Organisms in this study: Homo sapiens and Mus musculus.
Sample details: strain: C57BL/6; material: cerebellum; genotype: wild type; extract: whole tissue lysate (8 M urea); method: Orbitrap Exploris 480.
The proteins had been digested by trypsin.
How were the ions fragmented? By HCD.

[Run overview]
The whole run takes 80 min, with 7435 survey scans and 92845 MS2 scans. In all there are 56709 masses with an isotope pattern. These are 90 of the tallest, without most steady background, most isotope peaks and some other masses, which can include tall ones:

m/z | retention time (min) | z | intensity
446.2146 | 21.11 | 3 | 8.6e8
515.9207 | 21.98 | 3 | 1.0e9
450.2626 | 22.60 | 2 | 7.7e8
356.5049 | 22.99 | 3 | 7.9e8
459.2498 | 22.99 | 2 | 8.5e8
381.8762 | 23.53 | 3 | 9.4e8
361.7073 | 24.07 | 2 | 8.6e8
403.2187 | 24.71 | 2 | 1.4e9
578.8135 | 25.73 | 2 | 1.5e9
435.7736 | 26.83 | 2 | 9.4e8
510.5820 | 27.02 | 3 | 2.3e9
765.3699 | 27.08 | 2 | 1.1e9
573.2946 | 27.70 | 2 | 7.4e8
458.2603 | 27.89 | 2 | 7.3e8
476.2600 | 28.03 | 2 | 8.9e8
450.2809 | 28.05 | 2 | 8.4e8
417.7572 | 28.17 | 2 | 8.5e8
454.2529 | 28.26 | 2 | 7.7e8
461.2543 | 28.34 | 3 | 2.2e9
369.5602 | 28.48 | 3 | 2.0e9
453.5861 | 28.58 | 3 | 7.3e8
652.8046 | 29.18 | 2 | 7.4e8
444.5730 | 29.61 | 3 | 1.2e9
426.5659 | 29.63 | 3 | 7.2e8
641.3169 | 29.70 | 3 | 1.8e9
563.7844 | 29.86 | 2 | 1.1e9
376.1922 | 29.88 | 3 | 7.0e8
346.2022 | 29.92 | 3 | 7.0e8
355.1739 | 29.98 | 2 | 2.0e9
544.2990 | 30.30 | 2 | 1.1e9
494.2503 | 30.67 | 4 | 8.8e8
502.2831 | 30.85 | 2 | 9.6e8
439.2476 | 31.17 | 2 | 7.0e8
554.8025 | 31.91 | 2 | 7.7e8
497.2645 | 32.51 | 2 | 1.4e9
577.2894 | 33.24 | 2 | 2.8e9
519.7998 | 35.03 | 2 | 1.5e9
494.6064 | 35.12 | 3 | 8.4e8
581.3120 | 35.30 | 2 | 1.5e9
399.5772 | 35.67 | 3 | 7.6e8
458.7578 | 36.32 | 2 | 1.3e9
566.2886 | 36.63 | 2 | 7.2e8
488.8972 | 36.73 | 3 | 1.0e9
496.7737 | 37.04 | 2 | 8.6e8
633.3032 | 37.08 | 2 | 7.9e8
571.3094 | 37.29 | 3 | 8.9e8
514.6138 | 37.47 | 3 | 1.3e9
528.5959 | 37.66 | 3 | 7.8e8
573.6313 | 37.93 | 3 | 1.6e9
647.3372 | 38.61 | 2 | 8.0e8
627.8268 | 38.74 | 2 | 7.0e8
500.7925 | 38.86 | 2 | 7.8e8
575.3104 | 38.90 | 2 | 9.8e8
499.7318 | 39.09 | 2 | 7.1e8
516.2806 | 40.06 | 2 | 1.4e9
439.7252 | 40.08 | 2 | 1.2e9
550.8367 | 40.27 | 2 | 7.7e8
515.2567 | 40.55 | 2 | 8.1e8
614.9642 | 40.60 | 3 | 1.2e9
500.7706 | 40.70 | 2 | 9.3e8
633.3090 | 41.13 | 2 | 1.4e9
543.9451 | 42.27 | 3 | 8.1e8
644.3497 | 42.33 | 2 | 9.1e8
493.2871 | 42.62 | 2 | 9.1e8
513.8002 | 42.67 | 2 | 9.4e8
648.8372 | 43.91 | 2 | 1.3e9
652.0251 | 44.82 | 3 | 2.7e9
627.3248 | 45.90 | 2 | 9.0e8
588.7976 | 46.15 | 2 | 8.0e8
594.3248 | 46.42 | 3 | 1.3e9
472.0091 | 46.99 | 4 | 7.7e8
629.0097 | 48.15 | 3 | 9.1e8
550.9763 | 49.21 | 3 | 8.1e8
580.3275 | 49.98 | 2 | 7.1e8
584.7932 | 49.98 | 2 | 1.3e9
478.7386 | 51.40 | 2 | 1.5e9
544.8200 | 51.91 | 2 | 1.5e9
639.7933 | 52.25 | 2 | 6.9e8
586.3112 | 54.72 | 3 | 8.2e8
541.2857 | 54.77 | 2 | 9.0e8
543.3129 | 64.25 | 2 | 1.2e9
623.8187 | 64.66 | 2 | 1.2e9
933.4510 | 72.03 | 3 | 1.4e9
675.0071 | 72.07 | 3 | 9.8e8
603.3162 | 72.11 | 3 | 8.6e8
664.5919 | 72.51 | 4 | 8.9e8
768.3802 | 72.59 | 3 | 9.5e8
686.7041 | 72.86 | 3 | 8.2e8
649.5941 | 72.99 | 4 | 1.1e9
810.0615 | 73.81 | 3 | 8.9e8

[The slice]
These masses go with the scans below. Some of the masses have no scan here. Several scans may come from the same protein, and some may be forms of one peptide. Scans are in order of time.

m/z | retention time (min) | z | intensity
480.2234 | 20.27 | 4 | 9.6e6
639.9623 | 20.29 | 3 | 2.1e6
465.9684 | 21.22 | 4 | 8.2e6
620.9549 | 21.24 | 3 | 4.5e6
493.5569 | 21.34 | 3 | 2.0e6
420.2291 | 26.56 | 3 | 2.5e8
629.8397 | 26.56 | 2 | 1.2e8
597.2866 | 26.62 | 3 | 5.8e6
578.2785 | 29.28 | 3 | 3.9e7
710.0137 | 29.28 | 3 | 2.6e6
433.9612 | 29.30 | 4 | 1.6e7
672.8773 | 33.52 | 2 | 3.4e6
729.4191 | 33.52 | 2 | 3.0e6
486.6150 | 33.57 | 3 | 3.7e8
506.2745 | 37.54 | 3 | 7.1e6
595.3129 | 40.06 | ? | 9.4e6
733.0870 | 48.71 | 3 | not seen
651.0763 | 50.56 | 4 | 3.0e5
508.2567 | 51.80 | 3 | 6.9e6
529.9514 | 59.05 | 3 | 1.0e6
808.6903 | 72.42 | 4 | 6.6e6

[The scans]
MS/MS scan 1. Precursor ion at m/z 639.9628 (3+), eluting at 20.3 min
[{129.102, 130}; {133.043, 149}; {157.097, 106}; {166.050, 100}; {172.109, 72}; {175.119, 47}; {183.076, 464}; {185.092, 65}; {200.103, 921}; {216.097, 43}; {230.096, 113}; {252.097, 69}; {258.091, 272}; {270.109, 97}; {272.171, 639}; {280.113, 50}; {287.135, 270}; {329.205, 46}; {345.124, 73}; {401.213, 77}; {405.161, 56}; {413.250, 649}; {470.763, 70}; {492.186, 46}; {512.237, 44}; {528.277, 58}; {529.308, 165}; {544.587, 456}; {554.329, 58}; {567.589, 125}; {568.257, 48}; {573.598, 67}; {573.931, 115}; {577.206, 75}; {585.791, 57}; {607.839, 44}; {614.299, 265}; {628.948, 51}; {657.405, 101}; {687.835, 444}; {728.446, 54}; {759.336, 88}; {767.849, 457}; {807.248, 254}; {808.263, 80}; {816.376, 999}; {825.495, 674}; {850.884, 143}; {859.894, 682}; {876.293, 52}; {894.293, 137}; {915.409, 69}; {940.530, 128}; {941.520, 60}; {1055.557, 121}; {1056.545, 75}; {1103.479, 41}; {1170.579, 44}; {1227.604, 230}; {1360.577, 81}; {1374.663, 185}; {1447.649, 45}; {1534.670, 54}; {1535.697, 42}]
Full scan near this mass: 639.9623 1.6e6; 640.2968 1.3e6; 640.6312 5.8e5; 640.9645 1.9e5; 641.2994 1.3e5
Proposed peptide: AQSPC[Carbamidomethyl]FGDDDPAKKEPR
Est. probability: 99%
From: Secernin-1 (Scrn1, Q9CZC8)
Fragment annotation:
* 175.119 = y1
* 272.171 = y2
* 401.213 = y3
* 529.308 = y4
* 657.405 = y5
* 329.205 = y5²⁺
* 728.446 = y6
* 825.495 = y7
* 413.250 = y7²⁺
* 470.763 = y8²⁺
* 528.277 = y9²⁺
* 1170.579 = y10
* 585.791 = y10²⁺
* 1227.604 = y11
* 614.299 = y11²⁺
* 1374.663 = y12
* 687.835 = y12²⁺
* 767.849 = y13²⁺
* 816.376 = y14²⁺
* 544.587 = y14³⁺
* 859.894 = y15²⁺
* 573.598 = y15³⁺
* 200.103 = b2
* 287.135 = b3
* 759.336 = b14²⁺
* 850.884 = y15-H2O²⁺
* 915.409 = y16-NH3²⁺
* 183.076 = b2-NH3
* 270.109 = b3-NH3
* 172.109 = a2
* 157.097 = SP-CO internal
* 185.092 = SP internal
* 216.097 = QS internal
* 230.096 = PC[Carbamidomethyl]-CO internal
* 258.091 = PC[Carbamidomethyl] internal
* 345.124 = SPC[Carbamidomethyl] internal
* 405.161 = PC[Carbamidomethyl]F internal
* 554.329 = PAKKE internal
* 577.206 = PC[Carbamidomethyl]FGD internal
* 133.043 = imm. C(cam)
* 573.931 = y15³⁺ 13C

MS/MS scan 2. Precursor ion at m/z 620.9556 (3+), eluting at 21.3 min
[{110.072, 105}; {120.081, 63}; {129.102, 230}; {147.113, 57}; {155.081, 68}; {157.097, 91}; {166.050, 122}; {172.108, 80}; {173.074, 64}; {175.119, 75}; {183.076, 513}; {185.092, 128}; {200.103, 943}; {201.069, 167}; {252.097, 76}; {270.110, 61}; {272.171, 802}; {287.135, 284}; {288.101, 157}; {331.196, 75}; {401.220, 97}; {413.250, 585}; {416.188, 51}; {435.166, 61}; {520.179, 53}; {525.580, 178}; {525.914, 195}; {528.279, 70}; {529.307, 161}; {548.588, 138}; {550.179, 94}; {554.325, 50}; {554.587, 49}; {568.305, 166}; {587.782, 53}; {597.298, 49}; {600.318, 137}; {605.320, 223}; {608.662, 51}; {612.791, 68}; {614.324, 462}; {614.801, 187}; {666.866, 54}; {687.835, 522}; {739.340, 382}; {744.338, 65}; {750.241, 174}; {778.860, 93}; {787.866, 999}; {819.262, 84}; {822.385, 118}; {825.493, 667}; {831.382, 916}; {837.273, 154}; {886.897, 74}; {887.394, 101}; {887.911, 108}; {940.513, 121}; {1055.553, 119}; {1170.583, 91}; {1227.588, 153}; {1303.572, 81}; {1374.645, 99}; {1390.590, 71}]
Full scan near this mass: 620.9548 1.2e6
Relative to scan 1, this peptide measures about 57.02 Da lighter. Recurring here: scan 1's y2, y4, y7, y7²⁺, y9²⁺, y10, y11 and y12²⁺. Moved by the same mass, divided by the ion's charge: that scan's y13²⁺ to 739.340, y14²⁺ to 787.866, y14³⁺ to 525.580, y15²⁺ to 831.382, y15³⁺ to 554.587.
Proposed peptide: AQSPCFGDDDPAKKEPR
Est. probability: 99%
From: Secernin-1 (Scrn1, Q9CZC8)
Fragment annotation:
* 175.119 = y1
* 272.171 = y2
* 529.307 = y4
* 825.493 = y7
* 413.250 = y7²⁺
* 940.513 = y8
* 1055.553 = y9
* 528.279 = y9²⁺
* 1170.583 = y10
* 1227.588 = y11
* 687.835 = y12²⁺
* 739.340 = y13²⁺
* 787.866 = y14²⁺
* 525.580 = y14³⁺
* 831.382 = y15²⁺
* 554.587 = y15³⁺
* 200.103 = b2
* 287.135 = b3
* 778.860 = y14-H2O²⁺
* 822.385 = y15-H2O²⁺
* 886.897 = y16-NH3²⁺
* 183.076 = b2-NH3
* 270.110 = b3-NH3
* 172.108 = a2
* 157.097 = SP-CO internal
* 173.074 = PC-CO internal
* 185.092 = SP internal
* 201.069 = PC internal
* 288.101 = SPC internal
* 435.166 = SPCF internal
* 554.325 = PAKKE internal
* 120.081 = imm. F
* 525.914 = y14³⁺ 13C
* 887.394 = y16-NH3²⁺ 13C

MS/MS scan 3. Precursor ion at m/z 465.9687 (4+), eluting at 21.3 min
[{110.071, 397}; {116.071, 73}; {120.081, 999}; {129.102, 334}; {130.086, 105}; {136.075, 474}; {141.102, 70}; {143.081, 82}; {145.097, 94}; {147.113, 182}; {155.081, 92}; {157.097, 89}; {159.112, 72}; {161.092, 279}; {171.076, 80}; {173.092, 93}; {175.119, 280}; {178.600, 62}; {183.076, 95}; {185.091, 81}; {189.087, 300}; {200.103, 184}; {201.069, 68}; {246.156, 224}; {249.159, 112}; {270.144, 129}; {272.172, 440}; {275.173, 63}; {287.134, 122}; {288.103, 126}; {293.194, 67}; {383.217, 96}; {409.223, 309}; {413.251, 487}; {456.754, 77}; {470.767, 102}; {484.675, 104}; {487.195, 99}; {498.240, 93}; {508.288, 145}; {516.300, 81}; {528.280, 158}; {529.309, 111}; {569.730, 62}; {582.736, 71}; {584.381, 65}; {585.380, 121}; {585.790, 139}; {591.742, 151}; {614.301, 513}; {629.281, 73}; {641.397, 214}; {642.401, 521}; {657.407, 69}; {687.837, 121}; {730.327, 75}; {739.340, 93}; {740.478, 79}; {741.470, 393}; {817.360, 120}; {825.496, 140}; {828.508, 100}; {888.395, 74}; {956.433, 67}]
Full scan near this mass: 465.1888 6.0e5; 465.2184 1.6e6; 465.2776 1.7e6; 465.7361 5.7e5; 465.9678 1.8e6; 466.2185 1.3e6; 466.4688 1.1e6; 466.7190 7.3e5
The same neutral mass as scan 2, at another charge and at about the same time. Recurring here: scan 2's y1, y2, y4, y7, y7²⁺, y9²⁺, y12²⁺ and y13²⁺.
Proposed peptide: AQSPCFGDDDPAKKEPR
Est. probability: 99%
From: Secernin-1 (Scrn1, Q9CZC8)
Fragment annotation:
* 175.119 = y1
* 272.172 = y2
* 529.309 = y4
* 657.407 = y5
* 825.496 = y7
* 413.251 = y7²⁺
* 470.767 = y8²⁺
* 528.280 = y9²⁺
* 585.790 = y10²⁺
* 614.301 = y11²⁺
* 687.837 = y12²⁺
* 739.340 = y13²⁺
* 200.103 = b2
* 287.134 = b3
* 487.195 = b5
* 730.327 = y13-H2O²⁺
* 183.076 = b2-NH3
* 288.103 = SPC internal
* 120.081 = imm. F

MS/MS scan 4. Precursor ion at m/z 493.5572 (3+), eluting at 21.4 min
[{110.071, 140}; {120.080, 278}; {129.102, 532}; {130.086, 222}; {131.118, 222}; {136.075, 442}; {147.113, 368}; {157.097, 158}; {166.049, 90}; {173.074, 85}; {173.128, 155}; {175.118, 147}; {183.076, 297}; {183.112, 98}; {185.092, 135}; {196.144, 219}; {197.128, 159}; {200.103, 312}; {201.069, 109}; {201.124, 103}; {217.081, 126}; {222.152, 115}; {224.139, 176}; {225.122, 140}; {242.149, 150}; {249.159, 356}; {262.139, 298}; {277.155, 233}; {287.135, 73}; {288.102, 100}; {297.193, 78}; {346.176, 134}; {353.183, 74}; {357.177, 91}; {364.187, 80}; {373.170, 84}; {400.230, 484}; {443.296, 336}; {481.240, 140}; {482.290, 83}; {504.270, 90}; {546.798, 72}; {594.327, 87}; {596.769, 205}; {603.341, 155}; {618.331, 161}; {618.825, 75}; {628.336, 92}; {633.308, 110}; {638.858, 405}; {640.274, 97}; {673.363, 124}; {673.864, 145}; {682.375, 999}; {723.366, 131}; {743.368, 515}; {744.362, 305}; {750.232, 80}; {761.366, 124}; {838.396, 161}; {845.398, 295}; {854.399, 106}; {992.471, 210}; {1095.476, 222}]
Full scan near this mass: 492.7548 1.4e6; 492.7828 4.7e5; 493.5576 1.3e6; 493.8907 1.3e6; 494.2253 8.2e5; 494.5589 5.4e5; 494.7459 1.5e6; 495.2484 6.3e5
Compared with scan 2, the neutral mass is about 382.20 Da lighter. The peaks in common include scan 2's b2 and b3. Moved by the same mass, divided by the ion's charge: that scan's y4 to 147.113 (y1 here), y7 to 443.296 (y4 here), y7²⁺ to 222.152 (y4²⁺ here), y11 to 845.398 (y8 here), y14²⁺ to 596.769 (y11²⁺ here).
Proposed peptide: AQSPCFGDDDPAKK
Est. probability: 99%
From: Secernin-1 (Scrn1, Q9CZC8)
Fragment annotation:
* 147.113 = y1
* 443.296 = y4
* 222.152 = y4²⁺
* 845.398 = y8
* 992.471 = y9
* 1095.476 = y10
* 596.769 = y11²⁺
* 200.103 = b2
* 287.135 = b3
* 129.102 = y1-H2O
* 130.086 = y1-NH3
* 183.076 = b2-NH3
* 288.102 = SPC internal
* 297.193 = PAK internal
* 120.080 = imm. F

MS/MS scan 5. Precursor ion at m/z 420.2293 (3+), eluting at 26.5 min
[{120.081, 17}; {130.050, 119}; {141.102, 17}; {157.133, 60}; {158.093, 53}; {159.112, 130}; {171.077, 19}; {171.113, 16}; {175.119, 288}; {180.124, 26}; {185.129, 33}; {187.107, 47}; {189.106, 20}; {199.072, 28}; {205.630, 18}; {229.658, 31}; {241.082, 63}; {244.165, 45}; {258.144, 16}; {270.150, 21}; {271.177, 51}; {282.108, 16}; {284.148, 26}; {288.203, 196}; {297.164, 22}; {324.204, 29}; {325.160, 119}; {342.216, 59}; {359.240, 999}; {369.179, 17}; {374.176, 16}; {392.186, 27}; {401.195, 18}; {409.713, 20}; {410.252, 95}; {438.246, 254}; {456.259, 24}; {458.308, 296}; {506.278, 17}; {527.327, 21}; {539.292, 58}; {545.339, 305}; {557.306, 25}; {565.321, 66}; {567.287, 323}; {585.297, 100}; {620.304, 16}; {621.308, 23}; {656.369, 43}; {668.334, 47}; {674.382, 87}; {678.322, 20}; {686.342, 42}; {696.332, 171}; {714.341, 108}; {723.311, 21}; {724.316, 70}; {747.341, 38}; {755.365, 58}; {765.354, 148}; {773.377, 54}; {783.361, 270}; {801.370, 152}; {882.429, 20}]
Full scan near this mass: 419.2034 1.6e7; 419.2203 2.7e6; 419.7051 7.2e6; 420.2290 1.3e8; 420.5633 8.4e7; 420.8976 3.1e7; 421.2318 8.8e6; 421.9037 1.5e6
Proposed peptide: EGRLEESVALR
Est. probability: 99%
From: Protein phosphatase 3 catalytic subunit alpha (Ppp3ca, P63328)
Fragment annotation:
* 175.119 = y1
* 288.203 = y2
* 359.240 = y3
* 180.124 = y3²⁺
* 458.308 = y4
* 229.658 = y4²⁺
* 545.339 = y5
* 674.382 = y6
* 565.321 = y10²⁺
* 456.259 = b4
* 585.297 = b5
* 714.341 = b6
* 801.370 = b7
* 401.195 = b7²⁺
* 158.093 = y1-NH3
* 271.177 = y2-NH3
* 342.216 = y3-NH3
* 527.327 = y5-H2O
* 656.369 = y6-H2O
* 325.160 = b3-H2O
* 438.246 = b4-H2O
* 567.287 = b5-H2O
* 284.148 = b5-H2O²⁺
* 696.332 = b6-H2O
* 783.361 = b7-H2O
* 392.186 = b7-H2O²⁺
* 882.429 = b8-H2O
* 557.306 = a5
* 686.342 = a6
* 773.377 = a7
* 157.133 = AL-CO internal
* 159.112 = SV-CO internal
* 171.113 = VA internal
* 185.129 = AL internal
* 187.107 = SV internal
* 258.144 = SVA internal

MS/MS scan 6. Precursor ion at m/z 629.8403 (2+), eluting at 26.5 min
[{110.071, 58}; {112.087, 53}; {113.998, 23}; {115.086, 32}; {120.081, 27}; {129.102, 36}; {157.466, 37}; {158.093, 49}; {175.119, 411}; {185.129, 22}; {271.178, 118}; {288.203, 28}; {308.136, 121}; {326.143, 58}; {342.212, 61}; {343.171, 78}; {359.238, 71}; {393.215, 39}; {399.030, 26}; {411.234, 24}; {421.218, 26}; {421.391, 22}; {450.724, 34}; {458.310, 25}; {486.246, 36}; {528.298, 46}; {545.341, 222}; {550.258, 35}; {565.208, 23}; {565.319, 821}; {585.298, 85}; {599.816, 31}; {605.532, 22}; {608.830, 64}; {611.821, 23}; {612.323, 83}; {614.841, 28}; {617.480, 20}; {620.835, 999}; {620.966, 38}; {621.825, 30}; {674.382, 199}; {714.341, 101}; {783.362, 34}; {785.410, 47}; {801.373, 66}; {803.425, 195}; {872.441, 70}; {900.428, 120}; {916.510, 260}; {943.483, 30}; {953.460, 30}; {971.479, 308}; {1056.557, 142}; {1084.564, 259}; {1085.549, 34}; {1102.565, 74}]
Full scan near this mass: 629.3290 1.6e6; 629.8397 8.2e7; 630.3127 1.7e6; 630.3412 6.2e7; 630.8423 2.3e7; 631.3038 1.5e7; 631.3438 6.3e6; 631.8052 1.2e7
The same neutral mass as scan 5, in a different charge state and at about the same time. The peaks in common include scan 5's b7, y1, y2, y3, y4, y5, y6 and y10²⁺.
Proposed peptide: EGRLEESVALR
Est. probability: 99%
From: Protein phosphatase 3 catalytic subunit alpha (Ppp3ca, P63328)
Fragment annotation:
* 175.119 = y1
* 288.203 = y2
* 359.238 = y3
* 458.310 = y4
* 545.341 = y5
* 674.382 = y6
* 803.425 = y7
* 916.510 = y8
* 565.319 = y10²⁺
* 343.171 = b3
* 585.298 = b5
* 714.341 = b6
* 801.373 = b7
* 450.724 = b8²⁺
* 971.479 = b9
* 486.246 = b9²⁺
* 1084.564 = b10
* 158.093 = y1-NH3
* 271.178 = y2-NH3
* 342.212 = y3-NH3
* 785.410 = y7-H2O
* 393.215 = y7-H2O²⁺
* 528.298 = y9-NH3²⁺
* 326.143 = b3-NH3
* 783.362 = b7-H2O
* 953.460 = b9-H2O
* 943.483 = a9
* 620.835 = precursor-H2O²⁺
* 185.129 = AL internal
* 112.087 = imm. R-NH3

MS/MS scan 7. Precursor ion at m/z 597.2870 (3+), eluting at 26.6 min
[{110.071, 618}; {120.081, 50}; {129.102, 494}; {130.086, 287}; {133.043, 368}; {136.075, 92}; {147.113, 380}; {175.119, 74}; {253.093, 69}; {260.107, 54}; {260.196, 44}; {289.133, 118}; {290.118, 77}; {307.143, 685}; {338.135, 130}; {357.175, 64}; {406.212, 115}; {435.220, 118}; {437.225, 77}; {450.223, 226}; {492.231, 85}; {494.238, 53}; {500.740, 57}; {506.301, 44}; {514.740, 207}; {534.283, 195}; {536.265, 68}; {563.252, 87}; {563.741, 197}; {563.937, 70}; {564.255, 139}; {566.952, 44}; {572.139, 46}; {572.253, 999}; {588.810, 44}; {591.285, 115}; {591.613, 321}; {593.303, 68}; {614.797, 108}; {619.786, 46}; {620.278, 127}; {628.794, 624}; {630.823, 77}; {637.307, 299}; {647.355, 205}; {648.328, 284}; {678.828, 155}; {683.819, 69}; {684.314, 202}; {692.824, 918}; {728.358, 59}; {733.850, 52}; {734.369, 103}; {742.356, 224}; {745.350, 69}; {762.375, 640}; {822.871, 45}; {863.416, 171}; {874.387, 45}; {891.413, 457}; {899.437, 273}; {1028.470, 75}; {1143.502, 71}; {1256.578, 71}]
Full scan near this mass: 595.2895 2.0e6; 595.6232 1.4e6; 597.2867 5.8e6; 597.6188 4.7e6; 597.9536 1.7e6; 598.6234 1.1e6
Proposed peptide: RMFVNNEHDLQVC[Carbamidomethyl]K
Est. probability: 99%
From: AP2-associated protein kinase 1 (Aak1, Q3UHJ0)
Fragment annotation:
* 147.113 = y1
* 307.143 = y2
* 406.212 = y3
* 647.355 = y5
* 899.437 = y7
* 450.223 = y7²⁺
* 435.220 = b3
* 534.283 = b4
* 648.328 = b5
* 762.375 = b6
* 891.413 = b7
* 1028.470 = b8
* 514.740 = b8²⁺
* 1143.502 = b9
* 572.253 = b9²⁺
* 1256.578 = b10
* 628.794 = b10²⁺
* 692.824 = b11²⁺
* 742.356 = b12²⁺
* 129.102 = y1-H2O
* 130.086 = y1-NH3
* 289.133 = y2-H2O
* 290.118 = y2-NH3
* 745.350 = b6-NH3
* 874.387 = b7-NH3
* 563.252 = b9-H2O²⁺
* 563.741 = b9-NH3²⁺
* 619.786 = b10-H2O²⁺
* 620.278 = b10-NH3²⁺
* 683.819 = b11-H2O²⁺
* 684.314 = b11-NH3²⁺
* 733.850 = b12-NH3²⁺
* 863.416 = a7
* 591.285 = precursor-H2O³⁺
* 591.613 = precursor-NH3³⁺
* 253.093 = HD internal
* 260.107 = VC[Carbamidomethyl] internal
* 357.175 = DLQ internal
* 494.238 = HDLQ internal
* 110.071 = imm. H
* 120.081 = imm. F
* 133.043 = imm. C(cam)

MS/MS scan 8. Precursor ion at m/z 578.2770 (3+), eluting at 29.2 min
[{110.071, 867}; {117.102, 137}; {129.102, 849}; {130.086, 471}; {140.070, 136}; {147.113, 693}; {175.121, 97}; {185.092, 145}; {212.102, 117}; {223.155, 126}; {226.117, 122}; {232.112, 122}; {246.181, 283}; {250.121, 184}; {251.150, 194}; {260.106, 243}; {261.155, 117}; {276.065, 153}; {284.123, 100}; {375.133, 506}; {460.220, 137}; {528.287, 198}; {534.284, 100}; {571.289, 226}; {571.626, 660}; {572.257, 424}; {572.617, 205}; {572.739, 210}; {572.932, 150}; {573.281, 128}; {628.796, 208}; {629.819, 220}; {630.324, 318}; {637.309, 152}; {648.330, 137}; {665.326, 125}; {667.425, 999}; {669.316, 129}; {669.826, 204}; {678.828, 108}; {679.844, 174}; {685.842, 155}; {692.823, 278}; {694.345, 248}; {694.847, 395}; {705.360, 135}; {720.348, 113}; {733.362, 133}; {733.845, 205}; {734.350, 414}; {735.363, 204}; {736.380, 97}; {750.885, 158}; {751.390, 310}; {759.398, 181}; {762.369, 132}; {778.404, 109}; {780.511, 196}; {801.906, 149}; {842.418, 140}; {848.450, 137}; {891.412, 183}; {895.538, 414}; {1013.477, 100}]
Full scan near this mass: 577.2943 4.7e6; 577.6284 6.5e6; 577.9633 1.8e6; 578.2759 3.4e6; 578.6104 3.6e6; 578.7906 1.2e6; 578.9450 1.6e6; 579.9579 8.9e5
Relative to scan 7, this peptide measures about 57.03 Da lighter. Shared peaks include scan 7's b4, b5, b6, b7, b9²⁺, b10²⁺, b11²⁺ and y1. Moved by the same mass: scan 7's y7 to 842.418.
Proposed peptide: RMFVNNEHDLQVCK
Est. probability: 99%
From: AP2-associated protein kinase 1 (Aak1, Q3UHJ0)
Fragment annotation:
* 147.113 = y1
* 250.121 = y2
* 705.360 = y6
* 842.418 = y7
* 534.284 = b4
* 648.330 = b5
* 762.369 = b6
* 891.412 = b7
* 572.257 = b9²⁺
* 628.796 = b10²⁺
* 692.823 = b11²⁺
* 129.102 = y1-H2O
* 130.086 = y1-NH3
* 232.112 = y2-H2O
* 460.220 = y4-NH3
* 733.845 = b12-NH3²⁺
* 110.071 = imm. H

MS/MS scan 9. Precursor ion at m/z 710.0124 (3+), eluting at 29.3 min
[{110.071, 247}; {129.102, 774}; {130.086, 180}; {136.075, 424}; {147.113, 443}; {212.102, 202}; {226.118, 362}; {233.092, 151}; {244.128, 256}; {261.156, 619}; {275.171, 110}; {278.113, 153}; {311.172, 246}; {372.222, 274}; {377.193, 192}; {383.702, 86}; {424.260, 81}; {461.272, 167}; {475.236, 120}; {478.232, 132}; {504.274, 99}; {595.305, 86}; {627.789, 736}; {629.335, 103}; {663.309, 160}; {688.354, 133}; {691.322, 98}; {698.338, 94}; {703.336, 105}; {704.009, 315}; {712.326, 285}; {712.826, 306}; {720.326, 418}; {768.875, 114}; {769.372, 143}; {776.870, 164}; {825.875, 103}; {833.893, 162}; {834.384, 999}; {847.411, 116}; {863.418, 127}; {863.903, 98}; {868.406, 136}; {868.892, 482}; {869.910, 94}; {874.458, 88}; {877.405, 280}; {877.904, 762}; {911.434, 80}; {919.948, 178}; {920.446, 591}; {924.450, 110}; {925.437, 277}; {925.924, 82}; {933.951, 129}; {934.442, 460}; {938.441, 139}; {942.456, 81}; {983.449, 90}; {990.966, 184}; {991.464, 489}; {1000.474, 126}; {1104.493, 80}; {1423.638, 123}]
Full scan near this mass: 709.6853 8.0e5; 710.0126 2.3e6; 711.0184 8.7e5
Proposed peptide: MPPRRDAMPSDANLN[Deamidated]SINK
Est. probability: 98%
From: Protein phosphatase 3 catalytic subunit alpha (Ppp3ca, P63328)
Fragment annotation:
* 147.113 = y1
* 261.156 = y2
* 461.272 = y4
* 874.458 = y8
* 377.193 = b6²⁺
* 478.232 = b8²⁺
* 627.789 = b11²⁺
* 663.309 = b12²⁺
* 720.326 = b13²⁺
* 776.870 = b14²⁺
* 834.384 = b15²⁺
* 877.904 = b16²⁺
* 934.442 = b17²⁺
* 991.464 = b18²⁺
* 129.102 = y1-H2O
* 130.086 = y1-NH3
* 244.128 = y2-NH3
* 311.172 = b5-NH3²⁺
* 938.441 = b8-NH3
* 825.875 = b15-NH3²⁺
* 868.892 = b16-H2O²⁺
* 925.437 = b17-H2O²⁺
* 925.924 = b17-NH3²⁺
* 704.009 = precursor-H2O³⁺

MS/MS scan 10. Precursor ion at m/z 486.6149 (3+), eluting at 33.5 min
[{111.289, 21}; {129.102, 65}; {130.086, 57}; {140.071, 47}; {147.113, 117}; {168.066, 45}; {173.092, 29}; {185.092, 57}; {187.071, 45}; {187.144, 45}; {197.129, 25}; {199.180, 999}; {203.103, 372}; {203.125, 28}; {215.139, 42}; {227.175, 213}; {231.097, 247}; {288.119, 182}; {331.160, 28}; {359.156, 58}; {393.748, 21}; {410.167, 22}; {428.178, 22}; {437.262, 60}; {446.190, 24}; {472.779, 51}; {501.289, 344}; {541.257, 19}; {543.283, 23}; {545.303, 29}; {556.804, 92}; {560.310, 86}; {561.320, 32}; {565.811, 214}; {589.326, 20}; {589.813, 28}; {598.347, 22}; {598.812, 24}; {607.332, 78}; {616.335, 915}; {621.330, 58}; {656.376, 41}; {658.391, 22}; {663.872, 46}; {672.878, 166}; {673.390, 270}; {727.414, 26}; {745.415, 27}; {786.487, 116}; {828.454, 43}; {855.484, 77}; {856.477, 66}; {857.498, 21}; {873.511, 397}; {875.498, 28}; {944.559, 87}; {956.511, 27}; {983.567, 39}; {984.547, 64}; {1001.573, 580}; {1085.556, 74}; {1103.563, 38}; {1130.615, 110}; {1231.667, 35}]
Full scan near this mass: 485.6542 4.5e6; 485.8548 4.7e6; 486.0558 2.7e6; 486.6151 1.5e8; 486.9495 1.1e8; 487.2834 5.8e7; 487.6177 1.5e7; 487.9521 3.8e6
Proposed peptide: IITEGASILRQEK
Est. probability: 99%
From: Protein phosphatase 3 catalytic subunit alpha (Ppp3ca, P63328)
Fragment annotation:
* 147.113 = y1
* 560.310 = y4
* 673.390 = y5
* 786.487 = y6
* 393.748 = y6²⁺
* 873.511 = y7
* 437.262 = y7²⁺
* 944.559 = y8
* 472.779 = y8²⁺
* 1001.573 = y9
* 501.289 = y9²⁺
* 1130.615 = y10
* 565.811 = y10²⁺
* 1231.667 = y11
* 616.335 = y11²⁺
* 672.878 = y12²⁺
* 227.175 = b2
* 656.376 = b12²⁺
* 129.102 = y1-H2O
* 130.086 = y1-NH3
* 543.283 = y4-NH3
* 856.477 = y7-NH3
* 983.567 = y9-H2O
* 984.547 = y9-NH3
* 556.804 = y10-H2O²⁺
* 607.332 = y11-H2O²⁺
* 663.872 = y12-H2O²⁺
* 199.180 = a2
* 187.071 = EG internal
* 187.144 = IT-CO internal
* 197.129 = IT-H2O internal
* 203.103 = TE-CO internal
* 215.139 = IT internal
* 231.097 = TE internal
* 288.119 = TEG internal
* 359.156 = TEGA internal

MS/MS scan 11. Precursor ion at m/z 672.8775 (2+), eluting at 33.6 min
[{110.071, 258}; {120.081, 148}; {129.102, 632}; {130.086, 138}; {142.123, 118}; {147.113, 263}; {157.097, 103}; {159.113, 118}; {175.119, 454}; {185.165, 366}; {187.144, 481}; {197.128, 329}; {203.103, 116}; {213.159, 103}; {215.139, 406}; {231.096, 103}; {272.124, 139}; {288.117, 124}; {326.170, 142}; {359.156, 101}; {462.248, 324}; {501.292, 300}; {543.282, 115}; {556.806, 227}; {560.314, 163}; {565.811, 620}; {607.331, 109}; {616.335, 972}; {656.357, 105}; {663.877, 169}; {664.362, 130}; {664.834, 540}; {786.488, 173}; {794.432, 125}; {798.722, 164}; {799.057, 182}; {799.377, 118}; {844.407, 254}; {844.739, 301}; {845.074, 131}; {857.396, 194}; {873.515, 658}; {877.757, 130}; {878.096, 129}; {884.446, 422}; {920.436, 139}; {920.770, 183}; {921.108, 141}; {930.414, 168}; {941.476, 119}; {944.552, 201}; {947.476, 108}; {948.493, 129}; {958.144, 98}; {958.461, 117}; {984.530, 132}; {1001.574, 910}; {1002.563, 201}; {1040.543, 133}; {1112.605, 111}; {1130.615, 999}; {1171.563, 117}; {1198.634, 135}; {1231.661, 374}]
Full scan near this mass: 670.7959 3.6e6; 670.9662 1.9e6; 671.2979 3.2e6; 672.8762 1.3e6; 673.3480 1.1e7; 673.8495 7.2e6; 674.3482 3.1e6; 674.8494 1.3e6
Relative to scan 10, the neutral mass is about 113.08 Da lighter. Shared peaks include scan 10's y7, y8, y9, y9²⁺, y10, y10²⁺, y11 and y11²⁺.
Proposed peptide: ITEGASILRQEK
Est. probability: 99%
From: Protein phosphatase 3 catalytic subunit alpha (Ppp3ca, P63328)
Fragment annotation:
* 147.113 = y1
* 560.314 = y4
* 786.488 = y6
* 873.515 = y7
* 944.552 = y8
* 1001.574 = y9
* 501.292 = y9²⁺
* 1130.615 = y10
* 565.811 = y10²⁺
* 1231.661 = y11
* 616.335 = y11²⁺
* 215.139 = b2
* 1198.634 = b11
* 129.102 = y1-H2O
* 130.086 = y1-NH3
* 1112.605 = y10-H2O
* 556.806 = y10-H2O²⁺
* 607.331 = y11-H2O²⁺
* 197.128 = b2-H2O
* 326.170 = b3-H2O
* 187.144 = a2
* 663.877 = precursor-H2O²⁺
* 664.362 = precursor-NH3²⁺
* 203.103 = TE-CO internal
* 231.096 = TE internal
* 288.117 = TEG internal
* 359.156 = TEGA internal

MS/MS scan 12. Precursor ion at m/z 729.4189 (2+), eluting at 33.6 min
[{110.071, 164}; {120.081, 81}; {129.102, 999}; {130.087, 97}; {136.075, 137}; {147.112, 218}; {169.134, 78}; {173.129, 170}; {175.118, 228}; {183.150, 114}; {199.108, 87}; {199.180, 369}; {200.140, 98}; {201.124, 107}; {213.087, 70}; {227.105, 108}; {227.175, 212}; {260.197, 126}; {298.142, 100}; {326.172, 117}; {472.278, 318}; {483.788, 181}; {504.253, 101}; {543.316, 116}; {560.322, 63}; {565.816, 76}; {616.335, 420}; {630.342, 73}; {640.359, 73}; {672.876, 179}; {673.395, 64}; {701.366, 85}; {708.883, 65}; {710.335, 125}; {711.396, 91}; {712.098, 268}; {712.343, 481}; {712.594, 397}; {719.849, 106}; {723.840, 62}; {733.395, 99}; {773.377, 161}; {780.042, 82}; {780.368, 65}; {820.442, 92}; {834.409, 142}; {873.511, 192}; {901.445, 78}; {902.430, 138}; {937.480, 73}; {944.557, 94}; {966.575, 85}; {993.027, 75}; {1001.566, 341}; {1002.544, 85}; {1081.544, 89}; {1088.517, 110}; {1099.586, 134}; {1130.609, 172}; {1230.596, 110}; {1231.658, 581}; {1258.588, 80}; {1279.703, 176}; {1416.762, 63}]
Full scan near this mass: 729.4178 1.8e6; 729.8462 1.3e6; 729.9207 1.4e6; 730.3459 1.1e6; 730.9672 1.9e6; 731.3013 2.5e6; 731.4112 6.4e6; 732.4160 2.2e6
Same neutral mass as scan 10, in a different charge state and at about the same time. The peaks in common include scan 10's y7, y8, y9, y10, y10²⁺, y11, y11²⁺ and y12²⁺.
Proposed peptide: IITEGASILRQEK
Est. probability: 99%
From: Protein phosphatase 3 catalytic subunit alpha (Ppp3ca, P63328)
Fragment annotation:
* 147.112 = y1
* 560.322 = y4
* 673.395 = y5
* 873.511 = y7
* 944.557 = y8
* 1001.566 = y9
* 1130.609 = y10
* 565.816 = y10²⁺
* 1231.658 = y11
* 616.335 = y11²⁺
* 672.876 = y12²⁺
* 227.175 = b2
* 129.102 = y1-H2O
* 130.087 = y1-NH3
* 199.180 = a2

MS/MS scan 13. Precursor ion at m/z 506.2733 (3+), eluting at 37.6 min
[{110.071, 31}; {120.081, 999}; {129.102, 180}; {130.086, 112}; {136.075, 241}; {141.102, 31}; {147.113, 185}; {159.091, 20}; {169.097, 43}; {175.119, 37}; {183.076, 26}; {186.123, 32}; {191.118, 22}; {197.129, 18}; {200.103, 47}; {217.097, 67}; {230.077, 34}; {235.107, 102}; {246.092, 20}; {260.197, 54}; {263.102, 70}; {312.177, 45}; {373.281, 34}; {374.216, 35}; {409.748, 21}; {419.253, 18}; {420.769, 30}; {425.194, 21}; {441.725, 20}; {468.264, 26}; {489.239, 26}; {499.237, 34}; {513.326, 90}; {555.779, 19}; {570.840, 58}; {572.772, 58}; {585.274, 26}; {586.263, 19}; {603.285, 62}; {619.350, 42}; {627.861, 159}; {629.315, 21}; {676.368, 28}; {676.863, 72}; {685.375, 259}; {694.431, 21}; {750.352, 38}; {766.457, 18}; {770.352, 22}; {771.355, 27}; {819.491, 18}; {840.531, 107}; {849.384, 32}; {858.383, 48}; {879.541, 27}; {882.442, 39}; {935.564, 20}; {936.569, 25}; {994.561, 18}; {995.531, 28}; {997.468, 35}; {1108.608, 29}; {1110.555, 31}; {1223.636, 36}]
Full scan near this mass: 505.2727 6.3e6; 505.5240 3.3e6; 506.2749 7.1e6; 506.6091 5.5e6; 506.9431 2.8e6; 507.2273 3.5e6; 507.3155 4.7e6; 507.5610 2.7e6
Proposed peptide: FDNDGKPRVDILK
Est. probability: 99%
From: Protein phosphatase 3 catalytic subunit alpha (Ppp3ca, P63328)
Fragment annotation:
* 147.113 = y1
* 260.197 = y2
* 373.281 = y3
* 840.531 = y7
* 420.769 = y7²⁺
* 513.326 = y9²⁺
* 570.840 = y10²⁺
* 627.861 = y11²⁺
* 685.375 = y12²⁺
* 263.102 = b2
* 572.772 = b10²⁺
* 629.315 = b11²⁺
* 129.102 = y1-H2O
* 130.086 = y1-NH3
* 619.350 = y11-NH3²⁺
* 676.368 = y12-H2O²⁺
* 235.107 = a2
* 186.123 = GK internal
* 230.077 = DN internal
* 120.081 = imm. F

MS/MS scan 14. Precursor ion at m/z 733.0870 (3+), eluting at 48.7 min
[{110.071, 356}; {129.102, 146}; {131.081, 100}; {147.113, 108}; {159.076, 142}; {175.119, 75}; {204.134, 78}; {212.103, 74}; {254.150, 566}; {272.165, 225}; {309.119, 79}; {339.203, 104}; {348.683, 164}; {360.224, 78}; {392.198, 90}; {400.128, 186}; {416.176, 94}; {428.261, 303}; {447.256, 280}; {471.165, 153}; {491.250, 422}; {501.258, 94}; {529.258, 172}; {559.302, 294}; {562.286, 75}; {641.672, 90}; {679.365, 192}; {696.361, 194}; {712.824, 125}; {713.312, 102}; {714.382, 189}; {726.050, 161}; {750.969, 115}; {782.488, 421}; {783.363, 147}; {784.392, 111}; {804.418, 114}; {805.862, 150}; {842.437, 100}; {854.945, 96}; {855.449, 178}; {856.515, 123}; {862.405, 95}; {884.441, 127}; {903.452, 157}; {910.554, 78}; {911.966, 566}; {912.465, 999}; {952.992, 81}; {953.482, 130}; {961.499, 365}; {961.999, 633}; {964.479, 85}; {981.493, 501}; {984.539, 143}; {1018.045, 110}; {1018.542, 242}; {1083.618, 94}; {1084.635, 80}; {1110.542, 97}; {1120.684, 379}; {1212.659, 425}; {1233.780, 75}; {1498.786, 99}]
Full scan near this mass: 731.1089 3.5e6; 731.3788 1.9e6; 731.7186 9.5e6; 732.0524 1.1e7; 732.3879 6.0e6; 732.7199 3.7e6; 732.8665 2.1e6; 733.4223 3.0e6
Proposed peptide: AGQTQPNPGILPIQPALTPRK
Est. probability: 90%
From: AP2-associated protein kinase 1 (Aak1, Q3UHJ0)
Fragment annotation:
* 147.113 = y1
* 782.488 = y7
* 910.554 = y8
* 1120.684 = y10
* 1233.780 = y11
* 750.969 = y14²⁺
* 856.515 = y16²⁺
* 964.479 = b10
* 129.102 = y1-H2O

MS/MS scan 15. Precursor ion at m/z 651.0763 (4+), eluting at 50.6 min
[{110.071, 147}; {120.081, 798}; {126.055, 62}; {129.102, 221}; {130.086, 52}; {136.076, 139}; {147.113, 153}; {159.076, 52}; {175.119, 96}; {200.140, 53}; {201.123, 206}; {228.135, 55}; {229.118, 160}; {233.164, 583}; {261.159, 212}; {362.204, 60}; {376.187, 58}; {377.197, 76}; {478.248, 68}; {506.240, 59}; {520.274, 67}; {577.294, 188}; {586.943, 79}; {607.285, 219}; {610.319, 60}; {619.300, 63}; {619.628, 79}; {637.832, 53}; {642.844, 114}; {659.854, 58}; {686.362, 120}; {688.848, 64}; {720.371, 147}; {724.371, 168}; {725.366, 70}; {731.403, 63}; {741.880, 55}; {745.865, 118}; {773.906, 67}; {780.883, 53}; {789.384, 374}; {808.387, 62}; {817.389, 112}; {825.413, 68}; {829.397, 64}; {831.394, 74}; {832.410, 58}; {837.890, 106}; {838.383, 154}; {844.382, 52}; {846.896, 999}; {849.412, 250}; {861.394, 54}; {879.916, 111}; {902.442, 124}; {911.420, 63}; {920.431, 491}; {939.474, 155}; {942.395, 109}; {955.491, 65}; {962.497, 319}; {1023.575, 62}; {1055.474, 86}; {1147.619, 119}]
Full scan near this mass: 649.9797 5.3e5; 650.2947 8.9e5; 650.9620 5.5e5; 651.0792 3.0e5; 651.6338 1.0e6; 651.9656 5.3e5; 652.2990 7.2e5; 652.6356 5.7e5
Proposed peptide: VENILLHDRGHYVLCDFGSATNK
Est. probability: 99%
From: AP2-associated protein kinase 1 (Aak1, Q3UHJ0)
Fragment annotation:
* 147.113 = y1
* 261.159 = y2
* 362.204 = y3
* 520.274 = y5
* 577.294 = y6
* 724.371 = y7
* 942.395 = y9
* 1055.474 = y10
* 229.118 = b2
* 1147.619 = b10
* 642.844 = b11²⁺
* 773.906 = b13²⁺
* 939.474 = b16²⁺
* 129.102 = y1-H2O
* 130.086 = y1-NH3
* 201.123 = a2
* 110.071 = imm. H
* 120.081 = imm. F
* 136.076 = imm. Y

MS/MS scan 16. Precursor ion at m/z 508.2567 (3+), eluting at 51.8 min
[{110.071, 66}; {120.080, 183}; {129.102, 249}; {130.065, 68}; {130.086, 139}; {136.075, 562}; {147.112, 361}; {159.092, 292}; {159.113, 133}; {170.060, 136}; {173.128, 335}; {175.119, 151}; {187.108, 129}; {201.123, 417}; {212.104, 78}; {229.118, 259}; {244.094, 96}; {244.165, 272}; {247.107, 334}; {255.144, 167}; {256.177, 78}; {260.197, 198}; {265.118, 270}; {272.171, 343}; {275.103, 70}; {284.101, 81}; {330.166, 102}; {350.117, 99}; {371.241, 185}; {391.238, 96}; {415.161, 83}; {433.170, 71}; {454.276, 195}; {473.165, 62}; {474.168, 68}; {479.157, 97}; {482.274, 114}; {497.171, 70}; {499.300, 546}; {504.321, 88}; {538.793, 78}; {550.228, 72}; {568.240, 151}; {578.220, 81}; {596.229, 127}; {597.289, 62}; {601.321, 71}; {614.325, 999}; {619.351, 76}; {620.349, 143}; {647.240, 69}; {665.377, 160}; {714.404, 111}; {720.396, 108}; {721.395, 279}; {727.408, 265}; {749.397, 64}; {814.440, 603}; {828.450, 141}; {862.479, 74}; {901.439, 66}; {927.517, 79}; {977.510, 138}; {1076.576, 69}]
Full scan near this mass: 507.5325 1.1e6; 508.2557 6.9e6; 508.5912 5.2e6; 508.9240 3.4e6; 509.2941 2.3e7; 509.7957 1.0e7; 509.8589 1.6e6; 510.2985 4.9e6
Proposed peptide: VECTYISIDQVPR
Est. probability: 99%
From: Secernin-1 (Scrn1, Q9CZC8)
Fragment annotation:
* 175.119 = y1
* 272.171 = y2
* 371.241 = y3
* 499.300 = y4
* 614.325 = y5
* 727.408 = y6
* 814.440 = y7
* 927.517 = y8
* 229.118 = b2
* 433.170 = b4
* 255.144 = y2-NH3
* 482.274 = y4-NH3
* 415.161 = b4-H2O
* 201.123 = a2
* 244.094 = DQ internal
* 247.107 = TY-H2O internal
* 265.118 = TY internal
* 497.171 = ECTY internal
* 136.075 = imm. Y

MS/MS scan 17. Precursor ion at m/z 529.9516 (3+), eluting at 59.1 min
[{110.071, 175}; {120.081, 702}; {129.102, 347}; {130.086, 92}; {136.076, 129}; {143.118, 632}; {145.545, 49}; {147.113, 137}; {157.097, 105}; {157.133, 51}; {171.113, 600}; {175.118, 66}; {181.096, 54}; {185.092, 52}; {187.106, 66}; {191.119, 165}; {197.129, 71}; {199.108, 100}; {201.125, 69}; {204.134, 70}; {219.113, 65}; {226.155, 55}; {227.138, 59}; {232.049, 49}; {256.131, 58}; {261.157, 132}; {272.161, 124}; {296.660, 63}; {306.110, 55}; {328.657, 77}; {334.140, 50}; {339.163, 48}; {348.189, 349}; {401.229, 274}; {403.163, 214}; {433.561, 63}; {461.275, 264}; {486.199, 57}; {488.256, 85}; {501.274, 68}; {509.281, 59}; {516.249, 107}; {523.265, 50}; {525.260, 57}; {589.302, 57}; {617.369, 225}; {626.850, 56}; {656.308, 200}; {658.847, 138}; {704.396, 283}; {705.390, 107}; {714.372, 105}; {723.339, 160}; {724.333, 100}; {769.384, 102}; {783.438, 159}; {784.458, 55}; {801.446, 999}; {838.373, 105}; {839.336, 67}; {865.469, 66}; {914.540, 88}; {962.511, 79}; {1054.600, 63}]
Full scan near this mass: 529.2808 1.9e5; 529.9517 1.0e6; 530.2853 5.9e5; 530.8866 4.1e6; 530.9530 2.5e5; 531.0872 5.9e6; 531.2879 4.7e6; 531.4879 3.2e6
Proposed peptide: GLTPTGM[Oxidation]LPSGVLSGGK
Est. probability: 99%
From: Protein phosphatase 3 catalytic subunit alpha (Ppp3ca, P63328)
Fragment annotation:
* 147.113 = y1
* 204.134 = y2
* 261.157 = y3
* 348.189 = y4
* 461.275 = y5
* 617.369 = y7
* 704.396 = y8
* 801.446 = y9
* 401.229 = y9²⁺
* 914.540 = y10
* 658.847 = y14²⁺
* 171.113 = b2
* 272.161 = b3
* 129.102 = y1-H2O
* 130.086 = y1-NH3
* 187.106 = y2-NH3
* 783.438 = y9-H2O
* 626.850 = y14-CH4SO²⁺
* 509.281 = b6-H2O
* 656.308 = b7-H2O
* 769.384 = b8-H2O
* 143.118 = a2
* 157.097 = GV internal
* 181.096 = TP-H2O internal
* 185.092 = PS internal
* 199.108 = TP internal
* 201.125 = LS internal
* 256.131 = PTG internal
* 403.163 = PTGM[Oxidation] internal
* 516.249 = PTGM[Oxidation]L internal

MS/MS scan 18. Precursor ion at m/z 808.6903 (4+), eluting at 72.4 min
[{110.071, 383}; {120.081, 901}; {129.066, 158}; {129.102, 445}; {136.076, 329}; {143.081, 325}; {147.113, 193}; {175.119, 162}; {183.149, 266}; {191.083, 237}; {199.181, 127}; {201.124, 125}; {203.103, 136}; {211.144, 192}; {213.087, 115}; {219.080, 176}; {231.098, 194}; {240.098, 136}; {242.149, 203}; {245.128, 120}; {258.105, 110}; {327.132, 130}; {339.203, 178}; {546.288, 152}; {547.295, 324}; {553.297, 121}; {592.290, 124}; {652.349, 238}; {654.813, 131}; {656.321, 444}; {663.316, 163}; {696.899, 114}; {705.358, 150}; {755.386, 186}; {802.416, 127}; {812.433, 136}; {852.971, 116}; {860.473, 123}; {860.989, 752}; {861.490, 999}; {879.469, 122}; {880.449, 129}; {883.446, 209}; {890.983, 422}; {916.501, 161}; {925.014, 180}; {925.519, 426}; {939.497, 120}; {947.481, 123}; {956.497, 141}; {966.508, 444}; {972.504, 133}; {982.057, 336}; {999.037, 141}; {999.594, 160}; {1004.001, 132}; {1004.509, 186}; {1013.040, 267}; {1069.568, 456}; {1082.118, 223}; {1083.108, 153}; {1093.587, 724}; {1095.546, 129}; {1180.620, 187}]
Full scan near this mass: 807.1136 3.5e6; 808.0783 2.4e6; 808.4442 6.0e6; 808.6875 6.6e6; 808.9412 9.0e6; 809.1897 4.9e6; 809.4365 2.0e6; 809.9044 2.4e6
Proposed peptide: RKGGQAVDSGIPLLSVSDPFIPLQVPDAPEK picked at isotope +1
Est. probability: 90%
From: AP2-associated protein kinase 1 (Aak1, Q3UHJ0)
Fragment annotation:
* 147.113 = y1
* 656.321 = y6
* 755.386 = y7
* 883.446 = y8
* 1093.587 = y10
* 547.295 = y10²⁺
* 812.433 = b8
* 956.497 = b10
* 1069.568 = b11
* 696.899 = b14²⁺
* 890.983 = b18²⁺
* 939.497 = b19²⁺
* 1013.040 = b20²⁺
* 129.102 = y1-H2O
* 1004.509 = b20-NH3²⁺
* 339.203 = PLQ internal
* 120.081 = imm. F

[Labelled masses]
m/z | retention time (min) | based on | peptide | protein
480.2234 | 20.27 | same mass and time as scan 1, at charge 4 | AQSPC[Carbamidomethyl]FGDDDPAKKEPR | Scrn1
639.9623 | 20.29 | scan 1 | AQSPC[Carbamidomethyl]FGDDDPAKKEPR | Scrn1
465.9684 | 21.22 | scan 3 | AQSPCFGDDDPAKKEPR | Scrn1
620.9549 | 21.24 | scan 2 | AQSPCFGDDDPAKKEPR | Scrn1
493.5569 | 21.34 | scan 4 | AQSPCFGDDDPAKK | Scrn1
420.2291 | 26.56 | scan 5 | EGRLEESVALR | Ppp3ca
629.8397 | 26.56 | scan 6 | EGRLEESVALR | Ppp3ca
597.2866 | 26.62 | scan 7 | RMFVNNEHDLQVC[Carbamidomethyl]K | Aak1
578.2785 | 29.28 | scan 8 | RMFVNNEHDLQVCK | Aak1
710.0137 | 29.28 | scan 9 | MPPRRDAMPSDANLN[Deamidated]SINK | Ppp3ca
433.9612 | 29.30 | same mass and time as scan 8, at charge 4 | RMFVNNEHDLQVCK | Aak1
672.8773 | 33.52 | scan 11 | ITEGASILRQEK | Ppp3ca
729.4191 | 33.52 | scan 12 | IITEGASILRQEK | Ppp3ca
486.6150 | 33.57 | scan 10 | IITEGASILRQEK | Ppp3ca
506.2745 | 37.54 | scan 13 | FDNDGKPRVDILK | Ppp3ca
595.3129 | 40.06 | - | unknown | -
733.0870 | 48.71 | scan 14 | AGQTQPNPGILPIQPALTPRK | Aak1
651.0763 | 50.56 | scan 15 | VENILLHDRGHYVLCDFGSATNK | Aak1
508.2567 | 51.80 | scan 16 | VECTYISIDQVPR | Scrn1
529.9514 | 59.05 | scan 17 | GLTPTGM[Oxidation]LPSGVLSGGK | Ppp3ca
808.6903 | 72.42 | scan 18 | RKGGQAVDSGIPLLSVSDPFIPLQVPDAPEK picked at isotope +1 | Aak1

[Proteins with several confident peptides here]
- Scans 1, 2, 3, 4 and 16: 3 peptides of Secernin-1 (Scrn1, Q9CZC8). These scans cover residues 52-64 and 320-336 of its 414 residues.
- Scans 5, 6, 9, 10, 11, 12, 13 and 17: 6 peptides of Protein phosphatase 3 catalytic subunit alpha (Ppp3ca, P63328). These scans cover residues 35-47, 53-76, 425-441 and 483-501 of its 521 residues.
- Scans 7, 8, 14, 15 and 18: 4 peptides of AP2-associated protein kinase 1 (Aak1, Q3UHJ0). These scans cover residues 75-88, 179-201, 372-392 and 758-788 of its 959 residues.